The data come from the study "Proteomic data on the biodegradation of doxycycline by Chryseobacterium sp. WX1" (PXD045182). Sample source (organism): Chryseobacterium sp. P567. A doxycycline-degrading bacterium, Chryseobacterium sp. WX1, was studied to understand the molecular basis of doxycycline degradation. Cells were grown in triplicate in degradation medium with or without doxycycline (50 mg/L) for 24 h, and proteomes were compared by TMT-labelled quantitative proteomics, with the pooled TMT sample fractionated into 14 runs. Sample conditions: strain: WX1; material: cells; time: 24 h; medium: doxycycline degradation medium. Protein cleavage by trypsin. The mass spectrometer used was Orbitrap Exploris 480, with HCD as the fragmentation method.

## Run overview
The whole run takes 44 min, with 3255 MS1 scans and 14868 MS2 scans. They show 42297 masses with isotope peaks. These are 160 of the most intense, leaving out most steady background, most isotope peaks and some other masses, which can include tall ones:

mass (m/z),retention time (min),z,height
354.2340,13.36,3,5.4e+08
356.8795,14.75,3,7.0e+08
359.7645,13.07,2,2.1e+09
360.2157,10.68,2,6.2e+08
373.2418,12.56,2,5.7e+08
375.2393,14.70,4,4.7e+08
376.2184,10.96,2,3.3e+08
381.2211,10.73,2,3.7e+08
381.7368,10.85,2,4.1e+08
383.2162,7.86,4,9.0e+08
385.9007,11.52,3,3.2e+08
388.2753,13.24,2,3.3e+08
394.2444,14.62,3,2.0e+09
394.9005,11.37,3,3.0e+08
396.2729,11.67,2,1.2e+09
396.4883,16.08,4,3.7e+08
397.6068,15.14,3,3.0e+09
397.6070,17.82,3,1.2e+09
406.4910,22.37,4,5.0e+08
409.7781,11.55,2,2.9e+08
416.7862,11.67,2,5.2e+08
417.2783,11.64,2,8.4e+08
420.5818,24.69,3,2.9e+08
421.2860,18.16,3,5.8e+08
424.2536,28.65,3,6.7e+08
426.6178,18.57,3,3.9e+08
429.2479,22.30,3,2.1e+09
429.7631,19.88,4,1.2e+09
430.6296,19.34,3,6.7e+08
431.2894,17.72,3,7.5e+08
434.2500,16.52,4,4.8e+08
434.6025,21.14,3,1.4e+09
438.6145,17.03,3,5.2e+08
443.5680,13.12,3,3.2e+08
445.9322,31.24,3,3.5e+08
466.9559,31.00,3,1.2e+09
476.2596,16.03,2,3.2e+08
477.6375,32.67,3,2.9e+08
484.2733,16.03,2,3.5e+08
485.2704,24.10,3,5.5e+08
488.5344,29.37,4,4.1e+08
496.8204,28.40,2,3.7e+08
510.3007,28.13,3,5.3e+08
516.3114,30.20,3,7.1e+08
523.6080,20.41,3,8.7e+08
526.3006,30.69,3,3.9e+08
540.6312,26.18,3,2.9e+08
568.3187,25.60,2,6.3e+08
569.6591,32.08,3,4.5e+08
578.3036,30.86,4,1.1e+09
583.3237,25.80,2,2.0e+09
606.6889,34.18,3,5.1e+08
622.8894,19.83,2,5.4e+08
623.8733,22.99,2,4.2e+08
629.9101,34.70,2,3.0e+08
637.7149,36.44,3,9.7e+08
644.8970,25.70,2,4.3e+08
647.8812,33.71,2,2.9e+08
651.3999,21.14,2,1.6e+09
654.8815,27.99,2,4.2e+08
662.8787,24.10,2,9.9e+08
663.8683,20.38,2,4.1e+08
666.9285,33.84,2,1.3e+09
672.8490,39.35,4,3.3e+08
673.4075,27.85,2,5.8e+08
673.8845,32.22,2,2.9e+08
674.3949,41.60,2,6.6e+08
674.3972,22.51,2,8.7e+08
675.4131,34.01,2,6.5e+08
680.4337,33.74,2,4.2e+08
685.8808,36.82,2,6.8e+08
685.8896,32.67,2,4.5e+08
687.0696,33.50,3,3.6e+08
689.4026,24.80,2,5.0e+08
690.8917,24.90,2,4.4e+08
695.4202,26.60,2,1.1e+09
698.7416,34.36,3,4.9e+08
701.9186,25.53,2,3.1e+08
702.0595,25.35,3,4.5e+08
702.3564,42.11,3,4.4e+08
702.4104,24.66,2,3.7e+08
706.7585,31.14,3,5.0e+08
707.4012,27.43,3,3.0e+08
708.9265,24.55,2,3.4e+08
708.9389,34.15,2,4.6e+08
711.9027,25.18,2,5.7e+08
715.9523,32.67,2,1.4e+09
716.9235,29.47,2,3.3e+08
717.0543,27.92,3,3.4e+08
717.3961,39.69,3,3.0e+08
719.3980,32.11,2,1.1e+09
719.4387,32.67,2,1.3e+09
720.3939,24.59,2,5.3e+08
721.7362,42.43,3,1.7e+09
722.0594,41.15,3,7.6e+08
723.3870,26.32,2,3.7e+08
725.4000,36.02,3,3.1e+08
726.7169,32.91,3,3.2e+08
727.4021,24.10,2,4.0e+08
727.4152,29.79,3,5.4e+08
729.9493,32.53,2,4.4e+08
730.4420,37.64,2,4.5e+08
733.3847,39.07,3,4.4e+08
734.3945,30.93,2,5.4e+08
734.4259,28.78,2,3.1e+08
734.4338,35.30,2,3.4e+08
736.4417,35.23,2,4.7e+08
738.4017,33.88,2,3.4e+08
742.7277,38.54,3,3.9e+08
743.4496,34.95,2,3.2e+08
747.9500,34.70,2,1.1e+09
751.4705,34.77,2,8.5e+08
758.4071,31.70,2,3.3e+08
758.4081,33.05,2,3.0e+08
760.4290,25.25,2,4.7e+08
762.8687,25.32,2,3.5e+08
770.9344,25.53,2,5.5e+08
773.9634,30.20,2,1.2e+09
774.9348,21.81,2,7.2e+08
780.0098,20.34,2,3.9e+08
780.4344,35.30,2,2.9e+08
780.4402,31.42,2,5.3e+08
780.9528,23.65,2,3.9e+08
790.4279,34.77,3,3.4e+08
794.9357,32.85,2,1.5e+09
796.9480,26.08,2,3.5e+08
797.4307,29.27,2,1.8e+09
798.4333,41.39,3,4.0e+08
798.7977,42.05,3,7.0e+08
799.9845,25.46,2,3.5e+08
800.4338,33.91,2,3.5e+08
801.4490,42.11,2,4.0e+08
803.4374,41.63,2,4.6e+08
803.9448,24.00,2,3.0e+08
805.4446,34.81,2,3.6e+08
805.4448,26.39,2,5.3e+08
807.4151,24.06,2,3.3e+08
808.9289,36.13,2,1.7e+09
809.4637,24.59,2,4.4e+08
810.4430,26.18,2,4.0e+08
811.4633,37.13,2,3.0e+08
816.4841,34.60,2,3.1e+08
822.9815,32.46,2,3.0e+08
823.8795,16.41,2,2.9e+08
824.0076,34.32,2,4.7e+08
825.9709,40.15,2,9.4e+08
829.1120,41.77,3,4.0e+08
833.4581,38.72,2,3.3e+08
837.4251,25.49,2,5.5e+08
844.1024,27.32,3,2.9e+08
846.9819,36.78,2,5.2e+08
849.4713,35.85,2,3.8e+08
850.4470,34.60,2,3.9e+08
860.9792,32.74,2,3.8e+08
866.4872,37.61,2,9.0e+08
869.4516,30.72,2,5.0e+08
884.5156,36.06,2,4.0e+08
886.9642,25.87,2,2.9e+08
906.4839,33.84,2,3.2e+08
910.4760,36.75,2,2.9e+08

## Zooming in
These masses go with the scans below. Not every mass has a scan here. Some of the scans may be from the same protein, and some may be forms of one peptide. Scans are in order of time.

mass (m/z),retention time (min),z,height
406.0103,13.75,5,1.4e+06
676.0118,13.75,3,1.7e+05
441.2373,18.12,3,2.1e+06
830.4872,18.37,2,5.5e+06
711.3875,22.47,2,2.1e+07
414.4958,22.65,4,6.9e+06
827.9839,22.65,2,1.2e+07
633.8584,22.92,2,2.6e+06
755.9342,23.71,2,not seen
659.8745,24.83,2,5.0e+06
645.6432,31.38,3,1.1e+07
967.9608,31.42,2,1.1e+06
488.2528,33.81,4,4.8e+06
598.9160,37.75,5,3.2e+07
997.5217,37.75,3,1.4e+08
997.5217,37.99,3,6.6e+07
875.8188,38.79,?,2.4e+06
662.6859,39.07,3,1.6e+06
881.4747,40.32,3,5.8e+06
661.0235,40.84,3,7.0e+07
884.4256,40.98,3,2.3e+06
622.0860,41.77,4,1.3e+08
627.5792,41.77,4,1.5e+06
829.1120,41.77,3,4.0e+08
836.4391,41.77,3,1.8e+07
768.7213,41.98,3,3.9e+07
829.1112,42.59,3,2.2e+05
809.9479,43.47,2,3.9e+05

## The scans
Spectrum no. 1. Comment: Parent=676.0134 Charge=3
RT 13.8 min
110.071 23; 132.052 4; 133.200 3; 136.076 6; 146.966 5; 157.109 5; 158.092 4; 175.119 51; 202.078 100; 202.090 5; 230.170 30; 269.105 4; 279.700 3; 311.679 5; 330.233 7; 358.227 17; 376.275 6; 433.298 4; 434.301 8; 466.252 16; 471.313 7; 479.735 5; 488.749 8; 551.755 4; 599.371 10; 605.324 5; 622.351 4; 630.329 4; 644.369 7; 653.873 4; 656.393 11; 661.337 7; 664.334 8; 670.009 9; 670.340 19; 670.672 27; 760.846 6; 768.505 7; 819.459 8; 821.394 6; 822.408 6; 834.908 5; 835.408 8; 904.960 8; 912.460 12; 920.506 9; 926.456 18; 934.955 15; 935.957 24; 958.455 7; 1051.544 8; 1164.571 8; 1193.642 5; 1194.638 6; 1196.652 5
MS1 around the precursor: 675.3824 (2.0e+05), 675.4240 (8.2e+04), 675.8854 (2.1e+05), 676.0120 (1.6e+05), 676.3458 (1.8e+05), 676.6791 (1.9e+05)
Top candidate: (tmt)-QLQGYTMHSERPGHR
Match confidence: good, 95%
Source protein: aldehyde dehydrogenase (NAD(+)) (EU348_22115, A0A411DTN4, Chryseobacterium indologenes)
Interpreted peaks: imm. H = 110.071 | imm. Y = 136.076 | y1-H2O = 157.109 | y1-NH3 = 158.092 | y1 = 175.119 | intact tag = 230.170 | internal-MH = 269.105 | y5 2+ = 311.679 | a1 = 330.233 | b1 = 358.227 | y4 = 466.252 | b2 = 471.313 | y8-NH3 2+ = 479.735 | b3 = 599.371 | y5-NH3 = 605.324 | y5 = 622.351 | b4 = 656.393 | precursor-H2O 3+ = 670.009 | precursor-NH3 3+ = 670.340 | precursor-NH3 3+ iso1 = 670.672 | b5 = 819.459 | y7-NH3 = 821.394 | y14 2+ = 834.908 | y14 2+ iso1 = 835.408 | b6 = 920.506 | b14 2+ = 926.456 | y8-NH3 = 958.455 | b7 = 1051.544

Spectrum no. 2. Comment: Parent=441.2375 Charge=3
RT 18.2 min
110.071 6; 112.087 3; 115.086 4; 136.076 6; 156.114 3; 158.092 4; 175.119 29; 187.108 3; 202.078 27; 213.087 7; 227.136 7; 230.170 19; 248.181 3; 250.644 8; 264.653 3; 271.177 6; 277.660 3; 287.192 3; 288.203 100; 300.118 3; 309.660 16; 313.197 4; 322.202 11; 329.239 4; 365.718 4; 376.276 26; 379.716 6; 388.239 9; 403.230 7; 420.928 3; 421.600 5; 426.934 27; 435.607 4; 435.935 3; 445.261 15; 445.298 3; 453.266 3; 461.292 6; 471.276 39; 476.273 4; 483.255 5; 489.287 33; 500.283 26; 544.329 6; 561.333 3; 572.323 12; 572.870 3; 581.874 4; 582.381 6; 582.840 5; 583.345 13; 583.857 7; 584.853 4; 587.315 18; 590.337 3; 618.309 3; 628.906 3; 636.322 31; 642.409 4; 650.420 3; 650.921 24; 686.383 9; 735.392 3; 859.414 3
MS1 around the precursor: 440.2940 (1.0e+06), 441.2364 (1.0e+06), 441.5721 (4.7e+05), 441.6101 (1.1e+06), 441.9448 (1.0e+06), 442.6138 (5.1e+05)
Top candidate: (tmt)-GTTM(ox)VSPDIR
Match confidence: firm, 99%
Source protein: UDP-N-acetylglucosamine 1-carboxyvinyltransferase (murA, A0A1Z3W4A5, Chryseobacterium indologenes)
Interpreted peaks: imm. R-NH3 = 112.087 | y1-NH3 = 158.092 | y1 = 175.119 | internal-VS = 187.108 | internal-PD = 213.087 | intact tag = 230.170 | y4 2+ = 250.644 | y2-NH3 = 271.177 | b1 = 287.192 | y2 = 288.203 | internal-SPD = 300.118 | b2 = 388.239 | y3 = 403.230 | a3 = 461.292 | b3-H2O = 471.276 | y4-NH3 = 483.255 | b3 = 489.287 | y4 = 500.283 | b4-CH4SO = 572.323 | y5 = 587.315 | b4-H2O = 618.309 | b4 = 636.322 | y6 = 686.383 | b5 = 735.392

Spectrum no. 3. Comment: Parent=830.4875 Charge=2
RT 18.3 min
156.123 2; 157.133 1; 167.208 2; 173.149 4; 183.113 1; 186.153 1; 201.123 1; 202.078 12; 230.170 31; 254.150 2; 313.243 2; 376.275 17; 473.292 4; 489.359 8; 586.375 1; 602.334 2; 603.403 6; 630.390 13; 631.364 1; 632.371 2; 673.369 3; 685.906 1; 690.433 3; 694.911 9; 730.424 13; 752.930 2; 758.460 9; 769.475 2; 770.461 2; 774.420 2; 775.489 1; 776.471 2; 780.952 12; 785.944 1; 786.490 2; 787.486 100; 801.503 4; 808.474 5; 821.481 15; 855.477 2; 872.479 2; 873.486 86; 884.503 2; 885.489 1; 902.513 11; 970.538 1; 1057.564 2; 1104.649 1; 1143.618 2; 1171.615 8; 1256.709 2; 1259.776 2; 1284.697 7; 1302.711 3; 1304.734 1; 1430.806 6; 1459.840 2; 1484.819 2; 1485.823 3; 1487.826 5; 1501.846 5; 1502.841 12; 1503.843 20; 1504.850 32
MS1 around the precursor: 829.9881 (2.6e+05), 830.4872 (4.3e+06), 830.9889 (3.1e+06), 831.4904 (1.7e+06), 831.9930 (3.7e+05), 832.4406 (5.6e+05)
Top candidate: VTAEK(tmt)DPSNLK(tmt)
Match confidence: firm, 99%
Source protein: Glyceraldehyde-3-phosphate dehydrogenase (gap, A0A411DKE2, Chryseobacterium indologenes)
Interpreted peaks: b2-H2O = 183.113 | b2 = 201.123 | intact tag = 230.170 | b3-H2O = 254.150 | y1 = 376.275 | internal-K(tmt)D = 473.292 | y2 = 489.359 | y3-NH3 = 586.375 | internal-EK(tmt)D = 602.334 | y3 = 603.403 | y7 2+ = 630.390 | internal-AEK(tmt)D = 673.369 | y8-H2O 2+ = 685.906 | y4 = 690.433 | y8 2+ = 694.911 | y9 2+ = 730.424 | b5 = 758.460 | y5-H2O = 769.475 | y5-NH3 = 770.461 | y10 2+ = 780.952 | y5 = 787.486 | precursor-H2O 2+ = 821.481 | b6-H2O = 855.477 | b6 = 873.486 | y6-H2O = 884.503 | y6-NH3 = 885.489 | y6 = 902.513 | b7 = 970.538 | b8 = 1057.564 | a9 = 1143.618 | b9 = 1171.615 | a10 = 1256.709 | y7 = 1259.776 | b10 = 1284.697 | y9 = 1459.840

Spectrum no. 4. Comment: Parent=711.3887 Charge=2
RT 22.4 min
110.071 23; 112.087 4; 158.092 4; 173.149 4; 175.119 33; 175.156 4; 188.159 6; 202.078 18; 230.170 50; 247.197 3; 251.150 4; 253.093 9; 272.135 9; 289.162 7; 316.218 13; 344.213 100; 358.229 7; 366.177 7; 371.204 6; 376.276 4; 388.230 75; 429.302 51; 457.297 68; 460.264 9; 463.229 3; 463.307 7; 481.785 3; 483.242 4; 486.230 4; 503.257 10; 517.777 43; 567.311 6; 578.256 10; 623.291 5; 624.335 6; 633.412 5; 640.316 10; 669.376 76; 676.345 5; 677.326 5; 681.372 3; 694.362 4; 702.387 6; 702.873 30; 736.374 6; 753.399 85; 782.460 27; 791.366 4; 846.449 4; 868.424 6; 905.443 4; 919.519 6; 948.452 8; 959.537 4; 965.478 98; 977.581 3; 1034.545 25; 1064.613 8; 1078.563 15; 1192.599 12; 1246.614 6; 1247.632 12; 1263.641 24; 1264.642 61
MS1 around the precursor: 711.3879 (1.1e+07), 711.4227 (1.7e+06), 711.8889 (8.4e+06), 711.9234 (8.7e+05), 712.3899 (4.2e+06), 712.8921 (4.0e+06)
Top candidate: (tmt)-NIPDIHDVNR
Match confidence: firm, 99%
Source protein: UDP-N-acetylglucosamine 1-carboxyvinyltransferase (murA, A0A1Z3W4A5, Chryseobacterium indologenes)
Interpreted peaks: imm. H = 110.071 | imm. R-NH3 = 112.087 | y1-NH3 = 158.092 | y1 = 175.119 | intact tag = 230.170 | internal-IH = 251.150 | internal-HD = 253.093 | y2-NH3 = 272.135 | y2 = 289.162 | a1 = 316.218 | b1 = 344.213 | internal-DIH = 366.177 | y3-NH3 = 371.204 | y3 = 388.230 | a2 = 429.302 | b2 = 457.297 | b6 2+ = 460.264 | internal-PDIH = 463.229 | y8 2+ = 483.242 | y4-NH3 = 486.230 | y4 = 503.257 | b7 2+ = 517.777 | b8 2+ = 567.311 | internal-PDIHD = 578.256 | y5-NH3 = 623.291 | b9 2+ = 624.335 | y5 = 640.316 | b4 = 669.376 | internal-PDIHDV = 677.326 | precursor-H2O 2+ = 702.387 | precursor-NH3 2+ = 702.873 | y6-NH3 = 736.374 | y6 = 753.399 | b5 = 782.460 | y7 = 868.424 | b6 = 919.519 | y8-NH3 = 948.452 | y8 = 965.478 | b7 = 1034.545 | y9 = 1078.563

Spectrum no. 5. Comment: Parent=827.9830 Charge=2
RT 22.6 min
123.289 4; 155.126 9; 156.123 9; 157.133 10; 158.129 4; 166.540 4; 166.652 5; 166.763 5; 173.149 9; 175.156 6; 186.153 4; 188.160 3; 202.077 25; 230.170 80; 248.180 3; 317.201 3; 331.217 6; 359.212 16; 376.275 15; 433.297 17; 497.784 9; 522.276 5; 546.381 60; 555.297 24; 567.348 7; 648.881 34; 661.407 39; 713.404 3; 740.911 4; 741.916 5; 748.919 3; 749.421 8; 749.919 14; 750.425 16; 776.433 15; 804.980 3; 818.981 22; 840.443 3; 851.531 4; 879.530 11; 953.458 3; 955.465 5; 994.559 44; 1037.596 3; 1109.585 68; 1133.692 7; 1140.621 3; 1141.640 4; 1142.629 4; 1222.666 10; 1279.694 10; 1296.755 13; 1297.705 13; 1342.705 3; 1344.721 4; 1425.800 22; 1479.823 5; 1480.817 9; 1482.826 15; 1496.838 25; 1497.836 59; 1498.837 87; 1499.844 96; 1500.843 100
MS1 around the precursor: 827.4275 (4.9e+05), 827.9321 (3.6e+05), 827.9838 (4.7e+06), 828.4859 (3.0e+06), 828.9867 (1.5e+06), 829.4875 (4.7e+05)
Top candidate: (tmt)-EYK(tmt)DDLGK(tmt)
Match confidence: firm, 99%
Source protein: aldehyde dehydrogenase (NAD(+)) (EU348_22115, A0A411DTN4, Chryseobacterium indologenes)
Interpreted peaks: intact tag = 230.170 | a1 = 331.217 | b1 = 359.212 | y1 = 376.275 | y2 = 433.297 | b4 2+ = 497.784 | b2 = 522.276 | y3 = 546.381 | b5 2+ = 555.297 | y6 2+ = 567.348 | y7 2+ = 648.881 | y4 = 661.407 | y5 = 776.433 | precursor-H2O 2+ = 818.981 | a3 = 851.531 | b3 = 879.530 | b4 = 994.559 | b5 = 1109.585 | y6 = 1133.692 | b6 = 1222.666 | b7 = 1279.694 | y7 = 1296.755

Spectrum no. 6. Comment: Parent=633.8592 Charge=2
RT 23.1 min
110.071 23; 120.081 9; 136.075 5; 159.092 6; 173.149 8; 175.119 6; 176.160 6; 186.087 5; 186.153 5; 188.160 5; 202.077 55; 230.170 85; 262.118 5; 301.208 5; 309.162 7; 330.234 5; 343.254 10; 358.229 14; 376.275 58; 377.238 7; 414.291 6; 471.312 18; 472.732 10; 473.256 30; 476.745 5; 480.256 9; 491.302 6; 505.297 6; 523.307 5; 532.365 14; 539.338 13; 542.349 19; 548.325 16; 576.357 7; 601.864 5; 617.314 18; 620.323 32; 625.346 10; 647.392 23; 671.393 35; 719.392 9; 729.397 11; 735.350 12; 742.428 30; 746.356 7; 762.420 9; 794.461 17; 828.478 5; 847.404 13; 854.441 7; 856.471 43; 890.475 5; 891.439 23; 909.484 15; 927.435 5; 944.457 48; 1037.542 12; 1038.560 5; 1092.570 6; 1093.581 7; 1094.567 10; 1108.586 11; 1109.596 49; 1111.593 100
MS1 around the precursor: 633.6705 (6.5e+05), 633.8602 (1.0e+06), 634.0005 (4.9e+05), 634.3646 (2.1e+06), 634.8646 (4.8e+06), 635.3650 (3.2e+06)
Top candidate: (tmt)-QDFVGDK(tmt)
Match confidence: firm, 99%
Source protein: Glyceraldehyde-3-phosphate dehydrogenase (gap, A0A411DKE2, Chryseobacterium indologenes)
Interpreted peaks: imm. F = 120.081 | intact tag = 230.170 | a1 = 330.234 | b1 = 358.229 | y1 = 376.275 | b2 = 473.256 | y2 = 491.302 | y3 = 548.325 | b3 = 620.323 | precursor-NH3 2+ = 625.346 | y4 = 647.392 | b4 = 719.392 | y5 = 794.461 | b6 = 891.439 | y6 = 909.484

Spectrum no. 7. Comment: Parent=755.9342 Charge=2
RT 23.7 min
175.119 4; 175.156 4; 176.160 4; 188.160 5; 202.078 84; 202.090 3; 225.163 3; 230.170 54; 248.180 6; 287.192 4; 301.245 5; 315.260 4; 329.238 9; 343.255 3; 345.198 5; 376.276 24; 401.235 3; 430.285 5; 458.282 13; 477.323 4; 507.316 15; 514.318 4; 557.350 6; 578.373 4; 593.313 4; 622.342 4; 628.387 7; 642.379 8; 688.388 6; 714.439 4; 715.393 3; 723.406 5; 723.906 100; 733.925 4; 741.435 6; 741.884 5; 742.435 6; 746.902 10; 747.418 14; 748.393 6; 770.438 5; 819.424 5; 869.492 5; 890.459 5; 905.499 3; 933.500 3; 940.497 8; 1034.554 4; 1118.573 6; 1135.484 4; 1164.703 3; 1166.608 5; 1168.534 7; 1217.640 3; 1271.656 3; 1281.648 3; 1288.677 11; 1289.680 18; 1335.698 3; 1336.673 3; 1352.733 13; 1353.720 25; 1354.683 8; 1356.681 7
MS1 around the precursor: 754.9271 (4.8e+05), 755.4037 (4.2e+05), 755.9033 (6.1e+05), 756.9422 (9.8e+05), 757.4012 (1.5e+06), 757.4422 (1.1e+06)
Top candidate: (tmt)-GNLQQYTTK(tmt)
Match confidence: firm, 99%
Source protein: YD repeat-containing protein (EU348_07265, A0A411DL08, Chryseobacterium indologenes)
Interpreted peaks: intact tag = 230.170 | b1 = 287.192 | y1 = 376.276 | b2 = 401.235 | y2 = 477.323 | b3 = 514.318 | y3 = 578.373 | b4 = 642.379 | y4 = 741.435 | precursor-NH3 2+ = 747.418 | b5 = 770.438 | y5 = 869.492 | a6 = 905.499 | b6 = 933.500 | b7 = 1034.554 | b8-NH3 = 1118.573

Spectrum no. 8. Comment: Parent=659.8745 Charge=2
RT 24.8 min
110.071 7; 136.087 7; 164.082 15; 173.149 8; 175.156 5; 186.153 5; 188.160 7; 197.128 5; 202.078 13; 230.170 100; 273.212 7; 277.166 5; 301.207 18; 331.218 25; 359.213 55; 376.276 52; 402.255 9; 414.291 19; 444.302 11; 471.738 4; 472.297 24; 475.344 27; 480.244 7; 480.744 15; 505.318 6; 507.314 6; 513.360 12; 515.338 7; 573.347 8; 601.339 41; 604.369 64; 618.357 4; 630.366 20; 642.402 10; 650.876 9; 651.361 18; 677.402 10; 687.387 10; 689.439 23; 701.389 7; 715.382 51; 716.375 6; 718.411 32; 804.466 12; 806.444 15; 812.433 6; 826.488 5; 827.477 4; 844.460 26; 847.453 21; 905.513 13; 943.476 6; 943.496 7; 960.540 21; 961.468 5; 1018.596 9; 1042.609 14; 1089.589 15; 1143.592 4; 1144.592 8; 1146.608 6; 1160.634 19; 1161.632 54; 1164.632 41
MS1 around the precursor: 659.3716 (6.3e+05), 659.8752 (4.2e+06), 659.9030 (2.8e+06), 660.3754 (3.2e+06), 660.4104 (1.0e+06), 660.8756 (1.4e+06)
Top candidate: (tmt)-EIENPMK(tmt)
Match confidence: good, 95%
Source protein: Patatin (EU348_21350, A0A411DT57, Chryseobacterium indologenes)
Interpreted peaks: intact tag = 230.170 | a1 = 331.218 | b1 = 359.213 | y1 = 376.276 | a2 = 444.302 | b2 = 472.297 | y2 = 507.314 | a3 = 573.347 | b3 = 601.339 | y3 = 604.369 | precursor-H2O 2+ = 650.876 | precursor-NH3 2+ = 651.361 | a4 = 687.387 | y4-NH3 = 701.389 | b4 = 715.382 | y4 = 718.411 | b5 = 812.433 | y5 = 847.453 | b6 = 943.476 | y6 = 960.540

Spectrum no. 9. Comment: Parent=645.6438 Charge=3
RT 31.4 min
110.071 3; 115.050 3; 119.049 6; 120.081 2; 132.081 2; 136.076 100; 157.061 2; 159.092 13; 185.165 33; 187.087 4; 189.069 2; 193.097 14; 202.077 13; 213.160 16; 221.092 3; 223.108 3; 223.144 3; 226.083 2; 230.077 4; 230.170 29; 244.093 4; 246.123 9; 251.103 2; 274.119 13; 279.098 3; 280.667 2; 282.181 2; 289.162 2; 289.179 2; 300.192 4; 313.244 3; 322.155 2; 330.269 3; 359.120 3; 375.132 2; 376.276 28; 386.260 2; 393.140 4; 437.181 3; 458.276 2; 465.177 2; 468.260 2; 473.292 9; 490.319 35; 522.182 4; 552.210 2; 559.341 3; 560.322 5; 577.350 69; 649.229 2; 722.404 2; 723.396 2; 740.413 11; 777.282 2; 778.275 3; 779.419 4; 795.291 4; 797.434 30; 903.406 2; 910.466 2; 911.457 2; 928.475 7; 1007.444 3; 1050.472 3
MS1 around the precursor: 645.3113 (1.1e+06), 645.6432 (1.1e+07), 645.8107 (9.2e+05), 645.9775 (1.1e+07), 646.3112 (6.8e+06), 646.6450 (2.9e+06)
Top candidate: LVSWYDNEMGYSNK(tmt)
Match confidence: firm, 99%
Source protein: Glyceraldehyde-3-phosphate dehydrogenase (gap, A0A411DKE2, Chryseobacterium indologenes)
Interpreted peaks: imm. Y = 136.076 | imm. W = 159.092 | a2 = 185.165 | internal-MG = 189.069 | internal-GY-CO = 193.097 | b2 = 213.160 | internal-GY = 221.092 | internal-YS-CO = 223.108 | internal-NE-H2O = 226.083 | internal-DN = 230.077 | intact tag = 230.170 | internal-NE = 244.093 | internal-SW-CO = 246.123 | internal-YS = 251.103 | internal-SW = 274.119 | internal-YD = 279.098 | y3-NH3 2+ = 280.667 | b3-H2O = 282.181 | y3 2+ = 289.179 | b3 = 300.192 | internal-DNE = 359.120 | internal-NEM = 375.132 | y1 = 376.276 | internal-YDN = 393.140 | internal-SWY = 437.181 | internal-WYD = 465.177 | b4-H2O = 468.260 | y2-NH3 = 473.292 | y2 = 490.319 | internal-YDNE = 522.182 | internal-SWYD = 552.210 | y3-H2O = 559.341 | y3-NH3 = 560.322 | y3 = 577.350 | y4-H2O = 722.404 | y4 = 740.413 | y5-H2O = 779.419 | y5 = 797.434 | y6-H2O = 910.466 | y6-NH3 = 911.457 | y6 = 928.475 | b8 = 1007.444

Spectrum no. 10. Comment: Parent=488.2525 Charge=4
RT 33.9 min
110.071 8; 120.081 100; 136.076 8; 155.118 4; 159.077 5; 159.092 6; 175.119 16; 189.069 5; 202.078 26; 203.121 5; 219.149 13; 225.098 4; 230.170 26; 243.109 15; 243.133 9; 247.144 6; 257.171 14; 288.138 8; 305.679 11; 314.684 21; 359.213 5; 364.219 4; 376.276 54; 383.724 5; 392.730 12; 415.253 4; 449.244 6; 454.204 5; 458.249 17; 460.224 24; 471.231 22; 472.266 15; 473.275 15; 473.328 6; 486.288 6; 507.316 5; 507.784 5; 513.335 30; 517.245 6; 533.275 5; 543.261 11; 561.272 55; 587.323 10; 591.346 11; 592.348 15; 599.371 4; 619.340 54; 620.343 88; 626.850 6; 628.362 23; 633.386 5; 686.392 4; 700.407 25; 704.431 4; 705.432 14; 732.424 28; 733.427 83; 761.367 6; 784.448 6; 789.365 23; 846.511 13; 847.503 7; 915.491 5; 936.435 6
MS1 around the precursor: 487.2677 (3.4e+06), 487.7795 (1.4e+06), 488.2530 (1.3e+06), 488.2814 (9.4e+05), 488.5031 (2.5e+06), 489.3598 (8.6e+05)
Top candidate: (tmt)-DDTPMFVMGVN(deam)HK(tmt)
Match confidence: firm, 99%
Source protein: Glyceraldehyde-3-phosphate dehydrogenase (gap, A0A411DKE2, Chryseobacterium indologenes)
Interpreted peaks: imm. H = 110.071 | imm. F = 120.081 | intact tag = 230.170 | y2 2+ = 257.171 | internal-VMG = 288.138 | y3 2+ = 314.684 | y4 2+ = 364.219 | y1 = 376.276 | y5 2+ = 392.730 | y6 2+ = 458.249 | b2 = 460.224 | y7 2+ = 507.784 | y2 = 513.335 | a3 = 533.275 | b3-H2O = 543.261 | b3 = 561.272 | y3 = 628.362 | a5 = 761.367 | y5 = 784.448 | b5 = 789.365 | y6 = 915.491 | b6 = 936.435

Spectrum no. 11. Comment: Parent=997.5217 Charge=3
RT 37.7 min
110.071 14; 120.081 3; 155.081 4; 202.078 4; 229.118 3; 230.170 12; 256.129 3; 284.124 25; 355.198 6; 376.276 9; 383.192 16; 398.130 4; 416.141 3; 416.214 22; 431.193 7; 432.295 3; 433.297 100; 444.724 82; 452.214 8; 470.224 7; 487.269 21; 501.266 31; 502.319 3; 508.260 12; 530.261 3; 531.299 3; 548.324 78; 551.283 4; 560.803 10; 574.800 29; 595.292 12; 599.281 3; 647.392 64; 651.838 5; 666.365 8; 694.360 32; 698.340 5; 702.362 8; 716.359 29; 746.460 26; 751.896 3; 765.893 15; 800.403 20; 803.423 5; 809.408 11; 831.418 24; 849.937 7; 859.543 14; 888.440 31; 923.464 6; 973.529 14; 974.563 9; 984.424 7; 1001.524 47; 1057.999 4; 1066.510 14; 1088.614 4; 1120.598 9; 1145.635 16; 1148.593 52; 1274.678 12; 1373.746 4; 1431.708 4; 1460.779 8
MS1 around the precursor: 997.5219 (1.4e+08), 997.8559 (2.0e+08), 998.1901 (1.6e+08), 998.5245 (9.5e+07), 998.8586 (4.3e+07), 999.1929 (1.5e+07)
Top candidate: (tmt)-YDSVHGIFPGEVSVEGNDLVVN(deam)GK(tmt)
Match confidence: firm, 99%
Source protein: Glyceraldehyde-3-phosphate dehydrogenase (gap, A0A411DKE2, Chryseobacterium indologenes)
Interpreted peaks: imm. H = 110.071 | imm. F = 120.081 | internal-PG = 155.081 | internal-EV = 229.118 | intact tag = 230.170 | internal-PGE = 284.124 | y1 = 376.276 | internal-PGEV = 383.192 | internal-EGND = 416.141 | b5 2+ = 416.214 | internal-FPGE = 431.193 | y2 = 433.297 | b6 2+ = 444.724 | internal-PGEVS = 470.224 | b7 2+ = 501.266 | b2 = 508.260 | y3-NH3 = 531.299 | y3 = 548.324 | b8 2+ = 574.800 | b3 = 595.292 | y4 = 647.392 | b10 2+ = 651.838 | a4 = 666.365 | b4 = 694.360 | b11 2+ = 716.359 | y5 = 746.460 | b12 2+ = 765.893 | b13-H2O 2+ = 800.403 | a5 = 803.423 | b13 2+ = 809.408 | b5 = 831.418 | b14-H2O 2+ = 849.937 | y6 = 859.543 | b6 = 888.440 | b15 2+ = 923.464 | a7 = 973.529 | y7 = 974.563 | b7 = 1001.524 | b18-NH3 2+ = 1057.999 | b18 2+ = 1066.510 | y8 = 1088.614 | a8 = 1120.598 | y9 = 1145.635 | b8 = 1148.593 | y10 = 1274.678 | y11 = 1373.746 | b11 = 1431.708 | y12 = 1460.779

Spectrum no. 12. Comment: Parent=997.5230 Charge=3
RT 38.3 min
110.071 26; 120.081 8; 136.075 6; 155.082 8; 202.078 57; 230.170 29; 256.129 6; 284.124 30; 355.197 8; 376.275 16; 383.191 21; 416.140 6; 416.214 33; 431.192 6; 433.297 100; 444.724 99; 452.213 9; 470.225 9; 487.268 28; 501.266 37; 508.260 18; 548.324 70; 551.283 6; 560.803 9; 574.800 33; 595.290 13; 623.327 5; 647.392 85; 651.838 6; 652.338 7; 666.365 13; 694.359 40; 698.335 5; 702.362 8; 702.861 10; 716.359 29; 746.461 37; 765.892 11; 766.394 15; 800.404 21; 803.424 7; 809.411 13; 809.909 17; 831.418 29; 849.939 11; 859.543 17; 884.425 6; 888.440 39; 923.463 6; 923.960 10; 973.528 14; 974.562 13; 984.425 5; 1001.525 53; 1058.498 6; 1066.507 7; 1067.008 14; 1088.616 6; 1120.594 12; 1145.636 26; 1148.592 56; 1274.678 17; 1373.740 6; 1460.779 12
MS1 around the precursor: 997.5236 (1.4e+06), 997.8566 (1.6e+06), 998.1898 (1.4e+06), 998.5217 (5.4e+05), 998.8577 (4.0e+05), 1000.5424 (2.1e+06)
Same precursor as scan 11. The peaks in common include that scan's y5, y6, y7, y8, y9, y10, y11 and y12.
Top candidate: (tmt)-YDSVHGIFPGEVSVEGNDLVVN(deam)GK(tmt)
Match confidence: firm, 99%
Source protein: Glyceraldehyde-3-phosphate dehydrogenase (gap, A0A411DKE2, Chryseobacterium indologenes)
Interpreted peaks: imm. H = 110.071 | imm. F = 120.081 | imm. Y = 136.075 | internal-PG = 155.082 | intact tag = 230.170 | internal-PGE = 284.124 | y1 = 376.275 | internal-PGEV = 383.191 | internal-EGND = 416.140 | b5 2+ = 416.214 | internal-FPGE = 431.192 | y2 = 433.297 | b6 2+ = 444.724 | internal-PGEVS = 470.225 | b7 2+ = 501.266 | b2 = 508.260 | y3 = 548.324 | b8 2+ = 574.800 | b3 = 595.290 | b9 2+ = 623.327 | y4 = 647.392 | b10 2+ = 651.838 | b10 2+ iso1 = 652.338 | a4 = 666.365 | b4 = 694.359 | b11 2+ = 716.359 | y5 = 746.461 | b12 2+ = 765.892 | b12 2+ iso1 = 766.394 | b13-H2O 2+ = 800.404 | a5 = 803.424 | b13 2+ = 809.411 | b13 2+ iso1 = 809.909 | b5 = 831.418 | b14-H2O 2+ = 849.939 | y6 = 859.543 | b6 = 888.440 | b15 2+ = 923.463 | b15 2+ iso1 = 923.960 | a7 = 973.528 | y7 = 974.562 | b7 = 1001.525 | b18 2+ = 1066.507 | b18 2+ iso1 = 1067.008 | y8 = 1088.616 | a8 = 1120.594 | y9 = 1145.636 | b8 = 1148.592 | y10 = 1274.678 | y11 = 1373.740 | y12 = 1460.779

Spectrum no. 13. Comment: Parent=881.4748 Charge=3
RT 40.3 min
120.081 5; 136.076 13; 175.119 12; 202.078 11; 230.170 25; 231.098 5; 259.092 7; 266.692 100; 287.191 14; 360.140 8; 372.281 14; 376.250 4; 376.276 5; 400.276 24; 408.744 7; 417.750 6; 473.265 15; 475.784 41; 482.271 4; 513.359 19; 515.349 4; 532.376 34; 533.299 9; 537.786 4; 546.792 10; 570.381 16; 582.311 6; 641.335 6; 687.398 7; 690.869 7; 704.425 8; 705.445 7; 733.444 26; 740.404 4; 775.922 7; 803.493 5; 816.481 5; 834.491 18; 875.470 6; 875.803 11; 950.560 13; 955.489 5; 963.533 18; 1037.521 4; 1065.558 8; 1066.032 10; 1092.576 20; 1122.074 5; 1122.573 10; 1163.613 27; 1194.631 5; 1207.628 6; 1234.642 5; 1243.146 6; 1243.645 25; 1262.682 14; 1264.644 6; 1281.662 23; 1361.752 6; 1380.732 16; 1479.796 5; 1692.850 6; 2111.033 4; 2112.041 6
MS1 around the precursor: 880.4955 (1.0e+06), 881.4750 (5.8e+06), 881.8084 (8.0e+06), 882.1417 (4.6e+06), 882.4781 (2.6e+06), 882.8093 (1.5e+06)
Top candidate: (tmt)-GILGYTEEAVVSQ(deam)DFVGDK(tmt)R
Match confidence: firm, 98%
Source protein: Glyceraldehyde-3-phosphate dehydrogenase (gap, A0A411DKE2, Chryseobacterium indologenes)
Interpreted peaks: imm. F = 120.081 | imm. Y = 136.076 | y1 = 175.119 | intact tag = 230.170 | internal-TE = 231.098 | internal-EE = 259.092 | y2 2+ = 266.692 | b1 = 287.191 | internal-TEE = 360.140 | a2 = 372.281 | b2 = 400.276 | y6 2+ = 475.784 | b3 = 513.359 | y2-NH3 = 515.349 | y2 = 532.376 | y7 2+ = 533.299 | b4 = 570.381 | y9 2+ = 641.335 | y4-NH3 = 687.398 | y10 2+ = 690.869 | y4 = 704.425 | a5 = 705.445 | b5 = 733.444 | y11 2+ = 740.404 | y12 2+ = 775.922 | y5 = 803.493 | b6-H2O = 816.481 | b6 = 834.491 | precursor-H2O 3+ = 875.470 | precursor-NH3 3+ = 875.803 | y6 = 950.560 | y15 2+ = 955.489 | b7 = 963.533 | b8 = 1092.576 | y18 2+ = 1122.074 | y18 2+ iso1 = 1122.573 | b9 = 1163.613 | y8 = 1194.631 | b19 2+ = 1234.642 | b10 = 1262.682 | y9-NH3 = 1264.644 | y9 = 1281.662 | b11 = 1361.752 | y10 = 1380.732 | y11 = 1479.796 | b14 = 1692.850 | b18 = 2111.033 | y17-H2O = 2112.041

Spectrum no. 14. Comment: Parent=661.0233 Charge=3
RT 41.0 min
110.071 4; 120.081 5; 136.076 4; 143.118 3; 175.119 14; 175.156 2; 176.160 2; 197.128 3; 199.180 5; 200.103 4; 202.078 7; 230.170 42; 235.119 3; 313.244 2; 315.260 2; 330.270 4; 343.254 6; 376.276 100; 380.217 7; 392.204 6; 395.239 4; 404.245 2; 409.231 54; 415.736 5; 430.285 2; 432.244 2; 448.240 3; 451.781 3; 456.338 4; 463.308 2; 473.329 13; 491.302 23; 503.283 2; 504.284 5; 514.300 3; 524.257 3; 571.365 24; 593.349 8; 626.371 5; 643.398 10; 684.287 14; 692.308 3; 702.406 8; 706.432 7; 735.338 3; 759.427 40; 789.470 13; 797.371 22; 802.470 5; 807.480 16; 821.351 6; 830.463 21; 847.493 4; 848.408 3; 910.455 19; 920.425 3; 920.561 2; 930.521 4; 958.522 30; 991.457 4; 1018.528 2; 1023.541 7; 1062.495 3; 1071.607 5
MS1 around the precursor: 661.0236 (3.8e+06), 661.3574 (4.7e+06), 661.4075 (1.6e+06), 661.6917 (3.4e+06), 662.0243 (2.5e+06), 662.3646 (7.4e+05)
Top candidate: (tmt)-LIDMGAQIILC(cam)DPHR
Match confidence: firm, 99%
Source protein: UDP-N-acetylglucosamine 1-carboxyvinyltransferase (murA, A0A1Z3W4A5, Chryseobacterium indologenes)
Interpreted peaks: imm. H = 110.071 | y1 = 175.119 | internal-AQ = 200.103 | intact tag = 230.170 | internal-PH = 235.119 | a1 = 315.260 | b1 = 343.254 | y3-NH3 = 392.204 | y3 = 409.231 | b2 = 456.338 | y4 = 524.257 | b3 = 571.365 | y5 = 684.287 | b4 = 702.406 | b5 = 759.427 | y6 = 797.371 | a6 = 802.470 | b6 = 830.463 | y7 = 910.455 | a7 = 930.521 | b7 = 958.522 | y8 = 1023.541 | b8 = 1071.607

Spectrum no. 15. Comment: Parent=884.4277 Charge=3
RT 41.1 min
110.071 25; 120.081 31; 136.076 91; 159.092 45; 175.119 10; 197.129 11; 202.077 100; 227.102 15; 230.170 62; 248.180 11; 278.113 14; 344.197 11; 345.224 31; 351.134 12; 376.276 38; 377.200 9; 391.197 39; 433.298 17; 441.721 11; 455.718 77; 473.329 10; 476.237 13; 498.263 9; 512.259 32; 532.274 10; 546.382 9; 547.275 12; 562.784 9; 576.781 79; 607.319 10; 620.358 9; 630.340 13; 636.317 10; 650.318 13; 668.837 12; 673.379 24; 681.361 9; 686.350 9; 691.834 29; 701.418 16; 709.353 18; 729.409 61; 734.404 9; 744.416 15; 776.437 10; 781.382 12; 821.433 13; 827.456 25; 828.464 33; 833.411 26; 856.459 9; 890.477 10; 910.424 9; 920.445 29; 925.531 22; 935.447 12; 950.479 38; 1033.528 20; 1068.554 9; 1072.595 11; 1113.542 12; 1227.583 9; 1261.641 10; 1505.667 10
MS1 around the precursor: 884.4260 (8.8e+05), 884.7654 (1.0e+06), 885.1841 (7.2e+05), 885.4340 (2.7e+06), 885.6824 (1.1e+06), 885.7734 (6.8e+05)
Top candidate: (tmt)-YNLGGSEYNYDLLSPEFN(deam)GLR
Match confidence: firm, 98%
Source protein: Patatin (EU348_21350, A0A411DT57, Chryseobacterium indologenes)
Interpreted peaks: imm. F = 120.081 | imm. Y = 136.076 | y1 = 175.119 | intact tag = 230.170 | y3 = 345.224 | y5 = 607.319 | b3 = 620.358 | b5 = 734.404 | b6 = 821.433 | y7 = 833.411 | y8 = 920.445 | b7 = 950.479 | y9 = 1033.528 | b8 = 1113.542 | b9 = 1227.583 | y11 = 1261.641 | b11 = 1505.667

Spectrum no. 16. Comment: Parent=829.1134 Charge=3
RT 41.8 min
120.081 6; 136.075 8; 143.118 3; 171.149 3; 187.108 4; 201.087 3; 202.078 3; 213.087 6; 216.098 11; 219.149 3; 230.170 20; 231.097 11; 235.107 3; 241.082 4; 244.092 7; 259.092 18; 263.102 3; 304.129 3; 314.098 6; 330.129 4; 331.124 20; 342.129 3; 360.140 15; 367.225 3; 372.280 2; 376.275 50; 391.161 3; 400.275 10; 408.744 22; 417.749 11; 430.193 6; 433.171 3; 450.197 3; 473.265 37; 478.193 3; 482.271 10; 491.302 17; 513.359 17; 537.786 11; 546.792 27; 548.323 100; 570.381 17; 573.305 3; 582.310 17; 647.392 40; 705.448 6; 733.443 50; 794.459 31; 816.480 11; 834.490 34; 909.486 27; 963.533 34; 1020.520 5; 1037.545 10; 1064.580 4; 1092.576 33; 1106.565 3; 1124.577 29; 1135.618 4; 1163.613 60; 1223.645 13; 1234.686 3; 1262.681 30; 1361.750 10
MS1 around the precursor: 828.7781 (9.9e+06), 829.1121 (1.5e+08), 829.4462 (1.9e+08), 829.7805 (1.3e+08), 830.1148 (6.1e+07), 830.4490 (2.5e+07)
Relative to scan 6, this peptide measures about 1218.61 Da heavier. Recurring here: scan 6's y1, y2, y3, y4, y5 and y6.
Top candidate: (tmt)-GILGYTEEAVVSQDFVGDK(tmt)
Match confidence: firm, 99%
Source protein: Glyceraldehyde-3-phosphate dehydrogenase (gap, A0A411DKE2, Chryseobacterium indologenes)
Interpreted peaks: imm. F = 120.081 | imm. Y = 136.075 | internal-VS = 187.108 | internal-EA = 201.087 | internal-TE-H2O = 213.087 | internal-SQ = 216.098 | intact tag = 230.170 | internal-TE = 231.097 | internal-DF-CO = 235.107 | internal-EE-H2O = 241.082 | internal-QD = 244.092 | internal-EE = 259.092 | internal-DF = 263.102 | internal-EEA = 330.129 | internal-SQD = 331.124 | internal-TEE-H2O = 342.129 | internal-TEE = 360.140 | a2 = 372.280 | y1 = 376.275 | internal-QDF = 391.161 | b2 = 400.275 | internal-VSQD = 430.193 | internal-SQDF = 478.193 | y2 = 491.302 | b3 = 513.359 | y3 = 548.323 | b4 = 570.381 | y4 = 647.392 | a5 = 705.448 | b5 = 733.443 | y5 = 794.459 | b6-H2O = 816.480 | b6 = 834.490 | y6 = 909.486 | b7 = 963.533 | y7-NH3 = 1020.520 | y7 = 1037.545 | a8 = 1064.580 | b8 = 1092.576 | y8-H2O = 1106.565 | y8 = 1124.577 | a9 = 1135.618 | b9 = 1163.613 | y9 = 1223.645 | a10 = 1234.686 | b10 = 1262.681 | b11 = 1361.750

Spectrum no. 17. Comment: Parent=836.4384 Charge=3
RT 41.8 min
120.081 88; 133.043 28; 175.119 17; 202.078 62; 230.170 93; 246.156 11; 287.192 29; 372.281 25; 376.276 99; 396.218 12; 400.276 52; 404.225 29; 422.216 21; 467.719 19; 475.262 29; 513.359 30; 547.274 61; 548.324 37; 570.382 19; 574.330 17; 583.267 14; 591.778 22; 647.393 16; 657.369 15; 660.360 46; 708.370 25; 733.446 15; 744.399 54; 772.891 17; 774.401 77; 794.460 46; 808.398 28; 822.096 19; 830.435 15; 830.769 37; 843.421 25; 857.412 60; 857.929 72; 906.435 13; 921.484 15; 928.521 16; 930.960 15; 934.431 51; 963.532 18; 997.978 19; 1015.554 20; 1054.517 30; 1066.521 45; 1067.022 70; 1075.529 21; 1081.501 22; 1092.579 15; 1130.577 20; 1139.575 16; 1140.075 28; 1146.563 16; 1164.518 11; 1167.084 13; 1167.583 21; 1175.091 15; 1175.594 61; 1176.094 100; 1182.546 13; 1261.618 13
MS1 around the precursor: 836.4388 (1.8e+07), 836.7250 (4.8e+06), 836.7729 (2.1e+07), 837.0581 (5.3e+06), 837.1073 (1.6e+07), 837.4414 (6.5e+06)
Compared with scan 16, the neutral mass is about 21.97 Da heavier. Recurring here: that scan's b4, b5, b7, b8, y1, y3, y4 and y5. Shifted by that mass: that scan's y8 to 1146.563.
Top candidate: (tmt)-GILGYTEEAVVSQDFVGDK(tmt) with a sodium ion in place of a proton (+21.982 Da); the site is not settled
Match confidence: good, 90%
Source protein: Glyceraldehyde-3-phosphate dehydrogenase (gap, A0A411DKE2, Chryseobacterium indologenes)
Interpreted peaks: imm. F = 120.081 | intact tag = 230.170 | y2 2+ = 246.156 | b1 = 287.192 | a2 = 372.281 | y1 = 376.276 | b2 = 400.276 | b3 = 513.359 | y3 = 548.324 | b4 = 570.382 | y4 = 647.393 | y11 2+ = 708.370 | b5 = 733.446 | y12 2+ = 772.891 | y5 = 794.460 | precursor-H2O 3+ = 830.435 | precursor-NH3 3+ = 830.769 | b7 = 963.532 | y16 2+ = 997.978 | y17 2+ = 1054.517 | b8 = 1092.579 | y8 = 1146.563

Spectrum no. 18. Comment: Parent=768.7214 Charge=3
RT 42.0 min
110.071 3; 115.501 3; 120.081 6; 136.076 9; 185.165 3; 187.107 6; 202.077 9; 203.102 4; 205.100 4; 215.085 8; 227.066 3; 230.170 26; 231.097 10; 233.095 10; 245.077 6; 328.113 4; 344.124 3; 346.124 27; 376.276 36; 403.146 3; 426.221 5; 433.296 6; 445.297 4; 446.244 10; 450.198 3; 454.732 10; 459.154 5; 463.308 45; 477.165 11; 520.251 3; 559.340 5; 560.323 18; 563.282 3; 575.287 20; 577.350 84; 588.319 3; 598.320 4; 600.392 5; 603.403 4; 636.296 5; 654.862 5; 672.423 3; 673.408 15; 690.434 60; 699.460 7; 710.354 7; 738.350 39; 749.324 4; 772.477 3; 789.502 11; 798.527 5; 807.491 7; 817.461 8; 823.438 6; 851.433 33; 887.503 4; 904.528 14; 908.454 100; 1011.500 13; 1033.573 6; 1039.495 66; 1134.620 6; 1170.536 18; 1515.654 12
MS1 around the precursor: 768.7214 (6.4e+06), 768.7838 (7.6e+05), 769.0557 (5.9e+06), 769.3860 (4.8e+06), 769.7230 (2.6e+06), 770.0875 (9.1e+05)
Top candidate: (tmt)-TDEYLGMMTEDVLNSK(tmt)
Match confidence: firm, 99%
Source protein: TlpA family protein disulfide reductase (EU348_21990, A0A411DTH9, Chryseobacterium indologenes)
Interpreted peaks: imm. Y = 136.076 | internal-TE-CO = 203.102 | internal-MT-CO = 205.100 | internal-MT-H2O = 215.085 | internal-DE-H2O = 227.066 | intact tag = 230.170 | internal-TE = 231.097 | internal-MT = 233.095 | internal-DE = 245.077 | internal-TED-H2O = 328.113 | internal-TED = 346.124 | y1 = 376.276 | y2-H2O = 445.297 | b2 = 446.244 | y2 = 463.308 | internal-MTED = 477.165 | y3-H2O = 559.340 | y3-NH3 = 560.323 | b3 = 575.287 | y3 = 577.350 | y4-H2O = 672.423 | y4-NH3 = 673.408 | y4 = 690.434 | a4 = 710.354 | b4 = 738.350 | y5-NH3 = 772.477 | y5 = 789.502 | a5 = 823.438 | b5 = 851.433 | y6-NH3 = 887.503 | y6 = 904.528 | b6 = 908.454 | a7 = 1011.500 | y7 = 1033.573 | b7 = 1039.495 | y8 = 1134.620 | b8 = 1170.536 | b11 = 1515.654

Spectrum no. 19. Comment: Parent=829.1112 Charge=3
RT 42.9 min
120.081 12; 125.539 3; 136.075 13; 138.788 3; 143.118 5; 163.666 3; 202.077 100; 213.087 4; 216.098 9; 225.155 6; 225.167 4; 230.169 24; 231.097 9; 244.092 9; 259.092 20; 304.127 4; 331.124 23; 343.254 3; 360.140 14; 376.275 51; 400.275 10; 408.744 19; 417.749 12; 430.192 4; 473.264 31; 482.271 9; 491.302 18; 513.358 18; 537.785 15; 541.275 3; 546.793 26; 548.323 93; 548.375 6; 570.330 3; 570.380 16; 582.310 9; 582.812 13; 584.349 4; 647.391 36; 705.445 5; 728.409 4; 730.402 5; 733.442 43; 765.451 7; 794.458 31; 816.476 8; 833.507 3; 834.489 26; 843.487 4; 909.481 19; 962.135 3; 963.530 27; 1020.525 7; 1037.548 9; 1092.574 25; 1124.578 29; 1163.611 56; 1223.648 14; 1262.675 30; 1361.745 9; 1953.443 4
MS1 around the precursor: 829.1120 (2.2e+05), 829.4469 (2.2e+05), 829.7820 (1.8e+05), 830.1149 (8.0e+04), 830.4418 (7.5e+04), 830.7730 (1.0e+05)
Same precursor as scan 16. Shared peaks include scan 16's y2, y3, y4, y5, y6, y7, y8 and y9.
Top candidate: (tmt)-GILGYTEEAVVSQDFVGDK(tmt)
Match confidence: firm, 99%
Source protein: Glyceraldehyde-3-phosphate dehydrogenase (gap, A0A411DKE2, Chryseobacterium indologenes)
Interpreted peaks: imm. F = 120.081 | imm. Y = 136.075 | internal-TE-H2O = 213.087 | internal-SQ = 216.098 | intact tag = 230.169 | internal-TE = 231.097 | internal-QD = 244.092 | internal-EE = 259.092 | internal-SQD = 331.124 | internal-TEE = 360.140 | y1 = 376.275 | b2 = 400.275 | internal-VSQD = 430.192 | y2 = 491.302 | b3 = 513.358 | y3 = 548.323 | b4 = 570.380 | y4 = 647.391 | a5 = 705.445 | b5 = 733.442 | y5 = 794.458 | b6-H2O = 816.476 | b6 = 834.489 | y6 = 909.481 | b7 = 963.530 | y7-NH3 = 1020.525 | y7 = 1037.548 | b8 = 1092.574 | y8 = 1124.578 | b9 = 1163.611 | y9 = 1223.648 | b10 = 1262.675 | b11 = 1361.745

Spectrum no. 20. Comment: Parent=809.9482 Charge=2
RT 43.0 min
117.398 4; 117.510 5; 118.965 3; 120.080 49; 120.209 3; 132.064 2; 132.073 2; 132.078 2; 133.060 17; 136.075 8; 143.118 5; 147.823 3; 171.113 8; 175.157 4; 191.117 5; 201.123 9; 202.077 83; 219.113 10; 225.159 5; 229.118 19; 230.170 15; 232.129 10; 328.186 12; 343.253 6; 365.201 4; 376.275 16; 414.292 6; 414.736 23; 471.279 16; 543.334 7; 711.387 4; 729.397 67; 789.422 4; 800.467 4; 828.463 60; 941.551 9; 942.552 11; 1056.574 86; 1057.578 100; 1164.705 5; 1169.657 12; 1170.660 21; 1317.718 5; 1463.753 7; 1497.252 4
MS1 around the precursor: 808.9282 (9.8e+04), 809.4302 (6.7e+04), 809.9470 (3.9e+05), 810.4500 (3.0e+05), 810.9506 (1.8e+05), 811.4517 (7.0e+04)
Top candidate: (tmt)-LAEGEVIDIFAVN
Match confidence: firm, 99%
Source protein: Large ribosomal subunit protein uL23 (rplW, A0A1N7MV07, Chryseobacterium gambrini)
Interpreted peaks: imm. F = 120.080 | y1 = 133.060 | internal-AV-CO = 143.118 | internal-AV = 171.113 | internal-FA-CO = 191.117 | internal-EV-CO = 201.123 | internal-FA = 219.113 | internal-EV = 229.118 | intact tag = 230.170 | y2 = 232.129 | internal-VID = 328.186 | b1 = 343.253 | b2 = 414.292 | b3 = 543.334 | b5-H2O = 711.387 | b5 = 729.397 | a6 = 800.467 | b6 = 828.463 | b7 = 941.551 | b8 = 1056.574 | b8 iso1 = 1057.578 | b9 = 1169.657

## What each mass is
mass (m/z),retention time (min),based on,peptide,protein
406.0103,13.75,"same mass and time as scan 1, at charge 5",(tmt)-QLQGYTMHSERPGHR,aldehyde dehydrogenase (NAD(+)) (A0A411DTN4)
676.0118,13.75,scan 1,(tmt)-QLQGYTMHSERPGHR,aldehyde dehydrogenase (NAD(+)) (A0A411DTN4)
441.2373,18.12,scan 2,(tmt)-GTTM(ox)VSPDIR,murA
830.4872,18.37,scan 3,VTAEK(tmt)DPSNLK(tmt),gap
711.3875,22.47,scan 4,(tmt)-NIPDIHDVNR,murA
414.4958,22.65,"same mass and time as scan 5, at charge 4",(tmt)-EYK(tmt)DDLGK(tmt),aldehyde dehydrogenase (NAD(+)) (A0A411DTN4)
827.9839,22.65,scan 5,(tmt)-EYK(tmt)DDLGK(tmt),aldehyde dehydrogenase (NAD(+)) (A0A411DTN4)
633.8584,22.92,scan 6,(tmt)-QDFVGDK(tmt),gap
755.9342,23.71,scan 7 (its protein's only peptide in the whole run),(tmt)-GNLQQYTTK(tmt),YD repeat-containing protein (A0A411DL08) (rests on one peptide)
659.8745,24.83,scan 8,(tmt)-EIENPMK(tmt),Patatin (A0A411DT57)
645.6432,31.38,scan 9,LVSWYDNEMGYSNK(tmt),gap
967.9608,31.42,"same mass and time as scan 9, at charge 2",LVSWYDNEMGYSNK(tmt),gap
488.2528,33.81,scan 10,(tmt)-DDTPMFVMGVN(deam)HK(tmt),gap
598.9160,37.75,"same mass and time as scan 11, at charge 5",(tmt)-YDSVHGIFPGEVSVEGNDLVVN(deam)GK(tmt),gap
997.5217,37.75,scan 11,(tmt)-YDSVHGIFPGEVSVEGNDLVVN(deam)GK(tmt),gap
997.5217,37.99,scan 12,(tmt)-YDSVHGIFPGEVSVEGNDLVVN(deam)GK(tmt),gap
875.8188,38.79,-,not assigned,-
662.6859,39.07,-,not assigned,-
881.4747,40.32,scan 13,(tmt)-GILGYTEEAVVSQ(deam)DFVGDK(tmt)R,gap
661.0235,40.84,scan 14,(tmt)-LIDMGAQIILC(cam)DPHR,murA
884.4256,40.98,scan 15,(tmt)-YNLGGSEYNYDLLSPEFN(deam)GLR,Patatin (A0A411DT57)
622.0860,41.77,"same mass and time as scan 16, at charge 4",(tmt)-GILGYTEEAVVSQDFVGDK(tmt),gap
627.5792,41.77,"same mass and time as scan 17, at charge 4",(tmt)-GILGYTEEAVVSQDFVGDK(tmt) with a sodium ion in place of a proton (+21.982 Da); the site is not settled,gap
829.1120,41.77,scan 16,(tmt)-GILGYTEEAVVSQDFVGDK(tmt),gap
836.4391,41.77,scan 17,(tmt)-GILGYTEEAVVSQDFVGDK(tmt) with a sodium ion in place of a proton (+21.982 Da); the site is not settled,gap
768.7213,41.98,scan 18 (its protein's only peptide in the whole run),(tmt)-TDEYLGMMTEDVLNSK(tmt),TlpA family protein disulfide reductase (A0A411DTH9) (rests on one peptide)
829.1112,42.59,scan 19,(tmt)-GILGYTEEAVVSQDFVGDK(tmt),gap
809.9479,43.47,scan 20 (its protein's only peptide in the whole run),(tmt)-LAEGEVIDIFAVN,rplW (rests on one peptide)

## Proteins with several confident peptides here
- Scans 1 and 5: 2 peptides of aldehyde dehydrogenase (NAD(+)) (EU348_22115, A0A411DTN4, Chryseobacterium indologenes). These scans cover residues 96-103 and 136-150 of its 516 residues.
- Scans 2, 4 and 14: 3 peptides of UDP-N-acetylglucosamine 1-carboxyvinyltransferase (murA, A0A1Z3W4A5, Chryseobacterium indologenes). These scans cover residues 44-53, 353-367 and 381-390 of its 435 residues.
- Scans 3, 6, 9, 10, 11, 12, 13, 16, 17 and 19: 7 peptides of Glyceraldehyde-3-phosphate dehydrogenase (gap, A0A411DKE2, Chryseobacterium indologenes). These scans cover residues 48-71, 75-85, 126-138, 272-291 and 310-323 of its 334 residues.
- Scans 8 and 15: 2 peptides of Patatin (EU348_21350, A0A411DT57, Chryseobacterium indologenes). These scans cover residues 251-257 and 680-700 of its 787 residues.